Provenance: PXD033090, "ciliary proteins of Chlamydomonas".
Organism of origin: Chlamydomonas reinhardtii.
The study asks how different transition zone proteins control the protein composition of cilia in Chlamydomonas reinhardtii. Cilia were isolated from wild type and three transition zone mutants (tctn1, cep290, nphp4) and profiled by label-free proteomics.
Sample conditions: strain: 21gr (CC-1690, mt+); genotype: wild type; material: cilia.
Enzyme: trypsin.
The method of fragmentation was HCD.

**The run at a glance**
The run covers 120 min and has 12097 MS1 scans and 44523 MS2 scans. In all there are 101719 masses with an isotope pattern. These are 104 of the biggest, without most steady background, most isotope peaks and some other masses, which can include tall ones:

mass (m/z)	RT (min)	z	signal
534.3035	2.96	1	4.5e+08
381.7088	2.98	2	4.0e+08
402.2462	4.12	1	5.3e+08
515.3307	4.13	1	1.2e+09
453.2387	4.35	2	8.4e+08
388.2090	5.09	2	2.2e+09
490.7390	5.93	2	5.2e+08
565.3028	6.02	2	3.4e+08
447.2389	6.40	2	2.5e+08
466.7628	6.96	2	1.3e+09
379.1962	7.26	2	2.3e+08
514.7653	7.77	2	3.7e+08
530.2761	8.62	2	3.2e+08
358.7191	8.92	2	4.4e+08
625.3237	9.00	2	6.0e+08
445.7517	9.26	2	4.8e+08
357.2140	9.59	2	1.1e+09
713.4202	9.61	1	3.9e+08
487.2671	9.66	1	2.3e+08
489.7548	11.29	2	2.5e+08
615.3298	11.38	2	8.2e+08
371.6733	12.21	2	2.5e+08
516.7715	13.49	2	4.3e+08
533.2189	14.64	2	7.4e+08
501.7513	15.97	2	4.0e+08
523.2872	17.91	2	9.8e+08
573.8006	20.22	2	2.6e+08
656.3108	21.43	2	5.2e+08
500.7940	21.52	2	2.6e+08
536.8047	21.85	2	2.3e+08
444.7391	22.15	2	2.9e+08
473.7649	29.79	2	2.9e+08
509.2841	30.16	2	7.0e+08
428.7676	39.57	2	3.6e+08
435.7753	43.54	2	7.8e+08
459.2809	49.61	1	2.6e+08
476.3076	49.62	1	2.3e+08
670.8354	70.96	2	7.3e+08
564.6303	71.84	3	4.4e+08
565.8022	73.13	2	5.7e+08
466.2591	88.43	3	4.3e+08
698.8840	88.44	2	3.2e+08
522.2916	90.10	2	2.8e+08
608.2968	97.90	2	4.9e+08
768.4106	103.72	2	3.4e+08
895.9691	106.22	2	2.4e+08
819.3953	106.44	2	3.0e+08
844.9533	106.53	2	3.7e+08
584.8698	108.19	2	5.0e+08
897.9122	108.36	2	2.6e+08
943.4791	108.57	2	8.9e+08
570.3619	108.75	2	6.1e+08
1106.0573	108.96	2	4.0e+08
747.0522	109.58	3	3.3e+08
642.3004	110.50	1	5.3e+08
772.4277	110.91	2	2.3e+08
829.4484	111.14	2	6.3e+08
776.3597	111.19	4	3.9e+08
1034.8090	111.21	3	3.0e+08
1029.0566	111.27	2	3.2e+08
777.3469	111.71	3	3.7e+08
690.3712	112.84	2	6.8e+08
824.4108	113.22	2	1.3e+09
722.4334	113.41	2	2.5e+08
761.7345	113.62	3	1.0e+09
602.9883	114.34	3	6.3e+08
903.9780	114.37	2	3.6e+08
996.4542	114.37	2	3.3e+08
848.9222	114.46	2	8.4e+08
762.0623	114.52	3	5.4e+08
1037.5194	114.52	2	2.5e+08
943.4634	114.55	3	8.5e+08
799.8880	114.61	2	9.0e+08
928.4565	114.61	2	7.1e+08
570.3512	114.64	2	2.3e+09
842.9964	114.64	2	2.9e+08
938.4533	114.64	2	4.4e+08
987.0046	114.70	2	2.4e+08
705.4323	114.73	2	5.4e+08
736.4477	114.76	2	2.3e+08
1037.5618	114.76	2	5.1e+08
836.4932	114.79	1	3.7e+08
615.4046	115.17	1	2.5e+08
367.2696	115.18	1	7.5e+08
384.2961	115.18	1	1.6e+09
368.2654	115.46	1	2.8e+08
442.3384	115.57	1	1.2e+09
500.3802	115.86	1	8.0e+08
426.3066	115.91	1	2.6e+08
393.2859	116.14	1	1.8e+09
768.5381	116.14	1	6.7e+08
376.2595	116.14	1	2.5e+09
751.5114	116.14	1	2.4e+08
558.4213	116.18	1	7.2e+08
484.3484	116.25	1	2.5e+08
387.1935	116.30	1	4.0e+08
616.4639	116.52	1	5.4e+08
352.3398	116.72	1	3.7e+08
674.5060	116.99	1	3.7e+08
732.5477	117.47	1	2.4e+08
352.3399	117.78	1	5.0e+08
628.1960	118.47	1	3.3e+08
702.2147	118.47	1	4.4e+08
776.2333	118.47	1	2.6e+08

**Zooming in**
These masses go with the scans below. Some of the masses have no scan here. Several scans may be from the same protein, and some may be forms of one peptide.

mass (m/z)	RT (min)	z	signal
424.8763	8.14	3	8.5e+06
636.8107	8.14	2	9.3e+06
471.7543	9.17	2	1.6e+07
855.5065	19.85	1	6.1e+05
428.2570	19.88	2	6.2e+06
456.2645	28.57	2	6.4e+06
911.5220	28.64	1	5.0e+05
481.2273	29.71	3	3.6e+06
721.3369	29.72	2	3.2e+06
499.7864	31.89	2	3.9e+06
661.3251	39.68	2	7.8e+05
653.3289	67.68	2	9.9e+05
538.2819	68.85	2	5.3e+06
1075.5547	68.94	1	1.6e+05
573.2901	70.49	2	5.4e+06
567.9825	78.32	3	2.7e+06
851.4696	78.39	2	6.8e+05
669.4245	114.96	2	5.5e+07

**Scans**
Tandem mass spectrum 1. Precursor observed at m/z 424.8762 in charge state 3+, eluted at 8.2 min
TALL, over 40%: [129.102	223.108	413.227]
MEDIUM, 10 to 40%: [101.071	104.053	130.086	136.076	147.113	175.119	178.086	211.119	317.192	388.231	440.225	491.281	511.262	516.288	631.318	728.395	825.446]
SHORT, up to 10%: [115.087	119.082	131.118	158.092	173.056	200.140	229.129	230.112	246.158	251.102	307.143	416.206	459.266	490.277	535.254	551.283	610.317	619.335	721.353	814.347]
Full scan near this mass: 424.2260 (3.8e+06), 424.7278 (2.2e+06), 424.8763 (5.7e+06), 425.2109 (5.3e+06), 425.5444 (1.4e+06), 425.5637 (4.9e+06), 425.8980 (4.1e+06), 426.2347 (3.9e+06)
Matches: {"ARPDAMDGAAAAR": "confident"}
From: SAM domain-containing protein (CHLRE_16g687966v5, A0A2K3CW66)
Fragment assignments:
b5: 511.262
y1: 175.119
y4: 388.231
imm M: 104.053
b4: 440.225
y3: 317.192
y6: 516.288
b2-NH3: 211.119
y7: 631.318
y2: 246.158
b8: 814.347
y1-NH3: 158.092
y2-NH3: 229.129
y5: 459.266

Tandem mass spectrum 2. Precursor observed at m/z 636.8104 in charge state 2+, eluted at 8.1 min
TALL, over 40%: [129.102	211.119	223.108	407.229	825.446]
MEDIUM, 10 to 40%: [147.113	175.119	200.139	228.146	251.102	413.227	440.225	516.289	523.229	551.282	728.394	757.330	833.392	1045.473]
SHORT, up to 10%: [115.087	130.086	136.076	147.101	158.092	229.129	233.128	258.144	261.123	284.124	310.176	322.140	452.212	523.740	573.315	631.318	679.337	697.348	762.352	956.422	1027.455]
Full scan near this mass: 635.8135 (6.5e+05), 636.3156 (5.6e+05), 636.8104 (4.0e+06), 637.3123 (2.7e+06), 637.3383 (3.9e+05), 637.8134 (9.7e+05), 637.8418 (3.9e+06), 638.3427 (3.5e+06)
Same neutral mass as scan 1, in a different charge state and at about the same time. Recurring here: scan 1's b4, y1, y6 and y7.
Matches: {"ARPDAMDGAAAAR": "confident"}
From: SAM domain-containing protein (CHLRE_16g687966v5, A0A2K3CW66)
Fragment assignments:
b2-NH3: 211.119
y6: 516.289
y11: 1045.473
y1: 175.119
b4: 440.225
y9: 833.392
b2: 228.146
b7: 757.330
y1-NH3: 158.092
y7: 631.318
y2-NH3: 229.129
b11: 1027.455
b10: 956.422
int. PDA: 284.124
y8: 762.352

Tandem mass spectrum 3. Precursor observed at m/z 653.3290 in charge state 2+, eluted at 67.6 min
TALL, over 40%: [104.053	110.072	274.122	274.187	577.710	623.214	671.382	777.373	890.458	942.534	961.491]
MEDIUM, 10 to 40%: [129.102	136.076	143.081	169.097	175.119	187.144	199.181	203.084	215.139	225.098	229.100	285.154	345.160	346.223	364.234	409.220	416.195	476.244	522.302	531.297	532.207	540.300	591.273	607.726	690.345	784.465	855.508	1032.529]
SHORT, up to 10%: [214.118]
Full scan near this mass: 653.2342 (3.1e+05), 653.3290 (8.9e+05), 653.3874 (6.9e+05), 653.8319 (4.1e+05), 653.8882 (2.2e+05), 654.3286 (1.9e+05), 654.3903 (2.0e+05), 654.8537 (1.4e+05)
Matches: {"AAMAALSVDSDVR": "confident"}
From: SAM domain-containing protein (CHLRE_16g687966v5, A0A2K3CW66)
Fragment assignments:
y2: 274.187
y7: 777.373
b3: 274.122
imm M: 104.053
y9: 961.491
y8: 890.458
y1: 175.119
y10: 1032.529
b4: 345.160
y4: 476.244
y6: 690.345
int. AM: 203.084
b2: 143.081
y5: 591.273
b5: 416.195

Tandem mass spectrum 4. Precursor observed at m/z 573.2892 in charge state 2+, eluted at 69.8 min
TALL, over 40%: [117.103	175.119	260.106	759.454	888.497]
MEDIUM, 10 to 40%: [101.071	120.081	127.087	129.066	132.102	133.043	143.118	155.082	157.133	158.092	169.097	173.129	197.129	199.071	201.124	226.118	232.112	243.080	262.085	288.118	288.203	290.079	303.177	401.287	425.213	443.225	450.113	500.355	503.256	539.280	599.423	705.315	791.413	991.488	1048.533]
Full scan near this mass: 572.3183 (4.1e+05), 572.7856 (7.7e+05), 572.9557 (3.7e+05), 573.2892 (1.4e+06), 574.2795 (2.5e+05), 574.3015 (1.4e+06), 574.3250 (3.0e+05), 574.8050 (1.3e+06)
Matches: unknown

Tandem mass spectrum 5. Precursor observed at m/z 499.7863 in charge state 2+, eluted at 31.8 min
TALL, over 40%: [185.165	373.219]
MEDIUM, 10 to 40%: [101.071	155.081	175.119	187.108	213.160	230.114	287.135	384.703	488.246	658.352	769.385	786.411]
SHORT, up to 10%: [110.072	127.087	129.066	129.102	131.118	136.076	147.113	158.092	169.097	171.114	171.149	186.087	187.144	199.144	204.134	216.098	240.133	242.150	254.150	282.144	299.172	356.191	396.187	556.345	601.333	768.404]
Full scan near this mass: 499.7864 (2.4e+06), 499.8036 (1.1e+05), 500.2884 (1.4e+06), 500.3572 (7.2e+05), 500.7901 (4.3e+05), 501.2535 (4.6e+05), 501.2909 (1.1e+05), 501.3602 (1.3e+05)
Matches: {"VLQGIDPTR": "confident"}
From: SAM domain-containing protein (CHLRE_16g687966v5, A0A2K3CW66)
Fragment assignments:
y3: 373.219
a2: 185.165
y6: 658.352
y7: 786.411
imm Q: 101.071
y7-H2O 2+: 384.703
b2: 213.160
y1: 175.119
y7-NH3: 769.385
y4: 488.246
int. LQ: 242.150
y3-NH3: 356.191
y7-H2O: 768.404
int. QG: 186.087
y5: 601.333
int. LQG: 299.172
int. GI: 171.114
y1-NH3: 158.092

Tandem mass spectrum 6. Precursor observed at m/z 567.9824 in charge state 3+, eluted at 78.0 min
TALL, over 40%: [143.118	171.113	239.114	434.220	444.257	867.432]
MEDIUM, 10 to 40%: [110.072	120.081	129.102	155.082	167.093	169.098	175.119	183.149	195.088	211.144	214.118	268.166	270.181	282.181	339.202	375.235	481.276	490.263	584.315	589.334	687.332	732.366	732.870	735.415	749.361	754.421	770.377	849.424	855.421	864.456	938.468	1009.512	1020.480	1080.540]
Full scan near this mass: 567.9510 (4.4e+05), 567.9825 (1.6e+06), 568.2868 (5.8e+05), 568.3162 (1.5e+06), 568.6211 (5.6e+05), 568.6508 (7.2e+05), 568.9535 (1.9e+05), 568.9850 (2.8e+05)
Matches: {"VALGPLAAAAPGEAGHTAK": "probable"}
From: SAM domain-containing protein (CHLRE_16g687966v5, A0A2K3CW66)
Fragment assignments:
y9: 867.432
b2: 171.113
y9 2+: 434.220
a2: 143.118
y8: 770.377
y10: 938.468
int. LGP: 268.166
y9-H2O: 849.424
int. PLA: 282.181
y11: 1009.512
int. ALGP: 339.202
y6: 584.315
int. AAA: 214.118
y1-H2O: 129.102
y12: 1080.540
imm H: 110.072

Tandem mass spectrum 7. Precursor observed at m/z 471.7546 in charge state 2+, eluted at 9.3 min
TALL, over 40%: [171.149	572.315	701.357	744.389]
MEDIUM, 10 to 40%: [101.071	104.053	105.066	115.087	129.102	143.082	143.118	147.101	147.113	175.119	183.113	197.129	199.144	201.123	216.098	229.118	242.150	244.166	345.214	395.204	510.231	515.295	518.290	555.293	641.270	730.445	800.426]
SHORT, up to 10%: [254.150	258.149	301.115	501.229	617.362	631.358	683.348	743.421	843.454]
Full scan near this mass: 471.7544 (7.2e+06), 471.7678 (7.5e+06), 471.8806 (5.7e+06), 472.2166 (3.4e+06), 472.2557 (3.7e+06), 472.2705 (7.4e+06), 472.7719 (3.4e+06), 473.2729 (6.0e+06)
Matches: {"AAVEGPGSVR": "confident"}
From: SAM domain-containing protein (CHLRE_16g687966v5, A0A2K3CW66)
Fragment assignments:
y6: 572.315
y7: 701.357
y1: 175.119
b2: 143.082
y5: 515.295
a2: 115.087
b3: 242.150
y8: 800.426
y6-NH3: 555.293
y5 2+: 258.149
y7-H2O: 683.348

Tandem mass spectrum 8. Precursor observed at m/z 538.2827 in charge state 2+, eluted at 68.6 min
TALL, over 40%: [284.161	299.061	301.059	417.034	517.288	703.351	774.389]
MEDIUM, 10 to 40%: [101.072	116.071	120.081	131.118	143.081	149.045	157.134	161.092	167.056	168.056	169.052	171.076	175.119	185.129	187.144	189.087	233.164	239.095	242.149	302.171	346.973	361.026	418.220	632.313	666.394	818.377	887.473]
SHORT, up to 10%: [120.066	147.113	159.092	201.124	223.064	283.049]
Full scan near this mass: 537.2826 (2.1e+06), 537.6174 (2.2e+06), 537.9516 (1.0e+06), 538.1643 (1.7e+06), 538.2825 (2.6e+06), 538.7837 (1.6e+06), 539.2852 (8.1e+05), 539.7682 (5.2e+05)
Matches: {"STLAADVGWR": "confident"}
From: SAM domain-containing protein (CHLRE_16g687966v5, A0A2K3CW66)
Fragment assignments:
y4: 517.288
y7: 774.389
y6: 703.351
b3-H2O: 284.161
b2: 189.087
y8: 887.473
b2-H2O: 171.076
y5: 632.313
a2: 161.092
int. AA: 143.081
y1: 175.119
int. LA: 185.129
y3: 418.220
int. LA-CO: 157.134
b3: 302.171
imm W: 159.092

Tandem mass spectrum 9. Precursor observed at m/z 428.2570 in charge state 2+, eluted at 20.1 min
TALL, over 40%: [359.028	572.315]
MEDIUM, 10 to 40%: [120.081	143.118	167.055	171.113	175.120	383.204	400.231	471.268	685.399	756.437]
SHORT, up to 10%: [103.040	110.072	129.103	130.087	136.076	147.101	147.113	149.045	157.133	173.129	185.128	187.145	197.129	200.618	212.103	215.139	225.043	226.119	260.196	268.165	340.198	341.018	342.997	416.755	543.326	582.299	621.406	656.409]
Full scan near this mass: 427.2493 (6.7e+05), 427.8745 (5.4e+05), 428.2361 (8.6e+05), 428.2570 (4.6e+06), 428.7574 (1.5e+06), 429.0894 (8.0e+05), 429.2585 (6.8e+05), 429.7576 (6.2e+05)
Matches: {"VALTAPGAR": "confident"}
From: SAM domain-containing protein (CHLRE_16g687966v5, A0A2K3CW66)
Fragment assignments:
y6: 572.315
b2: 171.113
y4: 400.231
a2: 143.118
y7: 685.399
y5: 471.268
y8: 756.437
y4-NH3: 383.204
y1: 175.120
int. LT-H2O: 197.129
int. AL-CO: 157.133
y4 2+: 200.618
int. LT: 215.139
int. LT-CO: 187.145
int. AL: 185.128
int. APG: 226.119

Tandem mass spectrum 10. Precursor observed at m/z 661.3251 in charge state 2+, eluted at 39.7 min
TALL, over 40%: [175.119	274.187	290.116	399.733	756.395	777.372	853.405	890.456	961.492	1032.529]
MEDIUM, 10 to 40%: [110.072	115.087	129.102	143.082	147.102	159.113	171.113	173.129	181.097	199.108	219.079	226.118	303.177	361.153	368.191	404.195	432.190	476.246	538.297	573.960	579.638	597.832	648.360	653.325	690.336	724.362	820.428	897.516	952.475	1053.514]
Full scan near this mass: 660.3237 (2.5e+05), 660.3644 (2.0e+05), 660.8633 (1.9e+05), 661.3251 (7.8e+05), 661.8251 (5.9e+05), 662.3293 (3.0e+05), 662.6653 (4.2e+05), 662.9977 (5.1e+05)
Relative to scan 3, this peptide measures about 15.99 Da heavier. The peaks in common include that scan's y1, y2, y4, y6, y7, y8, y9 and y10. Moved by the same mass: scan 3's b3 to 290.116, b4 to 361.153, b5 to 432.190.
Matches: {"AAM(+15.99)AALSVDSDVR": "confident"}
From: SAM domain-containing protein (CHLRE_16g687966v5, A0A2K3CW66)
Fragment assignments:
y2: 274.187
y7: 777.372
b3: 290.116
y8: 890.456
y9: 961.492
y10: 1032.529
y1: 175.119
b3-CH4SO: 226.118
int. AM(+15.99): 219.079
b4: 361.153
y4: 476.246
a2: 115.087
y6: 690.336
b5: 432.190
b2: 143.082
b5-CH4SO: 368.191
a5: 404.195

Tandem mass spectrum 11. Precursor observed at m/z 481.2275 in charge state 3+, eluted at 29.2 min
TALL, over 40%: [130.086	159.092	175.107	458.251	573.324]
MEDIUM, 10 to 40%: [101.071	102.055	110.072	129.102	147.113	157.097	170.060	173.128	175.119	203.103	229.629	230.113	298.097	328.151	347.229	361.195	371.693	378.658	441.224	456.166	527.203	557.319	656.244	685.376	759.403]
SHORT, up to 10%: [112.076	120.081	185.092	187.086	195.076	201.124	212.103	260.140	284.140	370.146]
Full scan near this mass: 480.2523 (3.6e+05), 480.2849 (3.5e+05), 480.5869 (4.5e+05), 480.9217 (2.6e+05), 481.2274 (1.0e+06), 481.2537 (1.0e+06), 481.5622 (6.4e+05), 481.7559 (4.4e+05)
Matches: {"HC(+57.02)SAAETQVPWR": "confident"}
From: SAM domain-containing protein (CHLRE_16g687966v5, A0A2K3CW66)
Fragment assignments:
imm W: 159.092
y3: 458.251
y1: 175.119
y4: 557.319
b5: 527.203
imm H: 110.072
b6: 656.244
y3 2+: 229.629
b2: 298.097
imm E: 102.055
imm Q: 101.071
b4: 456.166
y2: 361.195
y3-NH3: 441.224
int. TQ: 230.113
y5: 685.376
int. PW: 284.140
int. TQ-H2O: 212.103
b7-H2O 2+: 370.146

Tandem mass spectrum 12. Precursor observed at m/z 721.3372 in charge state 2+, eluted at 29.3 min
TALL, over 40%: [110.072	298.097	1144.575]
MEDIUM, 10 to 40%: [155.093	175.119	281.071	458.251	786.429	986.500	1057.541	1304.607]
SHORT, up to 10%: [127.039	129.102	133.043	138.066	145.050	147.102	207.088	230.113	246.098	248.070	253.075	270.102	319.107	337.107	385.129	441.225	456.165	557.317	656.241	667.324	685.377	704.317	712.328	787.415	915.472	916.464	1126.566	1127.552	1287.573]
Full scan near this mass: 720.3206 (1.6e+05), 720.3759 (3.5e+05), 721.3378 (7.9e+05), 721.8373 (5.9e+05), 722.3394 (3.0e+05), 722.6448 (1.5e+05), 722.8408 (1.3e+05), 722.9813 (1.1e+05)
Same neutral mass as scan 11, in a different charge state and at about the same time. Recurring here: scan 11's b2, b4, b6, y1, y3, y4 and y5.
Matches: {"HC(+57.02)SAAETQVPWR": "confident"}
From: SAM domain-containing protein (CHLRE_16g687966v5, A0A2K3CW66)
Fragment assignments:
imm H: 110.072
b2: 298.097
y10: 1144.575
y11: 1304.607
y3: 458.251
y9: 1057.541
y1: 175.119
y6: 786.429
y8: 986.500
y3-NH3: 441.225
y7: 915.472
int. TQ: 230.113
b3: 385.129
a2: 270.102
int. C(+57.02)S: 248.070
y10-NH3: 1127.552
y10-H2O: 1126.566
b4: 456.165
y11-NH3: 1287.573
imm C(cam): 133.043
y4: 557.317
y5: 685.377
b6: 656.241
precursor-H2O 2+: 712.328
int. C(+57.02)SA: 319.107

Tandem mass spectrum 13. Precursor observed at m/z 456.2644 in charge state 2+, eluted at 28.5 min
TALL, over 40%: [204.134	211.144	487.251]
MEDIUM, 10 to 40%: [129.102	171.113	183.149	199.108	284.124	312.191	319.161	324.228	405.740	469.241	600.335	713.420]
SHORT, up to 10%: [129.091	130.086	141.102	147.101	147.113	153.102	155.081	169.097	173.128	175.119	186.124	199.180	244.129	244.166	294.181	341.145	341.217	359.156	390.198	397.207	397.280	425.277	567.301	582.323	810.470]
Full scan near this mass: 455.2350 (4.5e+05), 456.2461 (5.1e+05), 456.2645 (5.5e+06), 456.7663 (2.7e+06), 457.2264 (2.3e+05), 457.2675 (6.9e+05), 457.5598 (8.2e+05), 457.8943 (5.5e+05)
Matches: {"TPLLPADGK": "confident"}
From: SAM domain-containing protein (CHLRE_16g687966v5, A0A2K3CW66)
Fragment assignments:
y5: 487.251
y2: 204.134
int. PL: 211.144
a2: 171.113
int. PL-CO: 183.149
b3: 312.191
y6: 600.335
b2: 199.108
y8 2+: 405.740
y1-H2O: 129.102
int. PAD: 284.124
y7: 713.420
y3: 319.161
int. PLL: 324.228
y5-H2O: 469.241
b3-H2O: 294.181
y1: 147.113
int. PA: 169.097
int. PADG: 341.145
y4: 390.198
b4: 425.277
y2-H2O: 186.124
y6-H2O: 582.323
int. LPAD: 397.207
y1-NH3: 130.086
a4: 397.280
int. PA-CO: 141.102
y8: 810.470
y5 2+: 244.129

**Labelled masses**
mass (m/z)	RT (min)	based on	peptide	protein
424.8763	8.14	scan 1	ARPDAMDGAAAAR	SAM domain-containing protein (A0A2K3CW66)
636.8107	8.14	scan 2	ARPDAMDGAAAAR	SAM domain-containing protein (A0A2K3CW66)
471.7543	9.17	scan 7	AAVEGPGSVR	SAM domain-containing protein (A0A2K3CW66)
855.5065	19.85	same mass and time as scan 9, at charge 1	VALTAPGAR	SAM domain-containing protein (A0A2K3CW66)
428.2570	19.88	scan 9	VALTAPGAR	SAM domain-containing protein (A0A2K3CW66)
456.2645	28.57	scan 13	TPLLPADGK	SAM domain-containing protein (A0A2K3CW66)
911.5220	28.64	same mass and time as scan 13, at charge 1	TPLLPADGK	SAM domain-containing protein (A0A2K3CW66)
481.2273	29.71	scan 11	HC(+57.02)SAAETQVPWR	SAM domain-containing protein (A0A2K3CW66)
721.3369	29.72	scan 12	HC(+57.02)SAAETQVPWR	SAM domain-containing protein (A0A2K3CW66)
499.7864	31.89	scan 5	VLQGIDPTR	SAM domain-containing protein (A0A2K3CW66)
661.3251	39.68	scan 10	AAM(+15.99)AALSVDSDVR	SAM domain-containing protein (A0A2K3CW66)
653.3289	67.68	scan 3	AAMAALSVDSDVR	SAM domain-containing protein (A0A2K3CW66)
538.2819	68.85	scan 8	STLAADVGWR	SAM domain-containing protein (A0A2K3CW66)
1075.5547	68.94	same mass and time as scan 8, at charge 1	STLAADVGWR	SAM domain-containing protein (A0A2K3CW66)
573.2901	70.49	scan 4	not assigned	-
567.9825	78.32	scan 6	VALGPLAAAAPGEAGHTAK	SAM domain-containing protein (A0A2K3CW66)
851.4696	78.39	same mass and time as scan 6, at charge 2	VALGPLAAAAPGEAGHTAK	SAM domain-containing protein (A0A2K3CW66)
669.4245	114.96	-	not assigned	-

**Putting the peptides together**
- Scans 1, 2, 3, 5, 6, 7, 8, 9, 10, 11, 12 and 13: 9 peptides of SAM domain-containing protein (CHLRE_16g687966v5, A0A2K3CW66). These scans cover residues 75-83, 209-217, 339-351, 362-374, 447-458, 537-546, 605-614, 704-712 and 719-737 of its 1307 residues.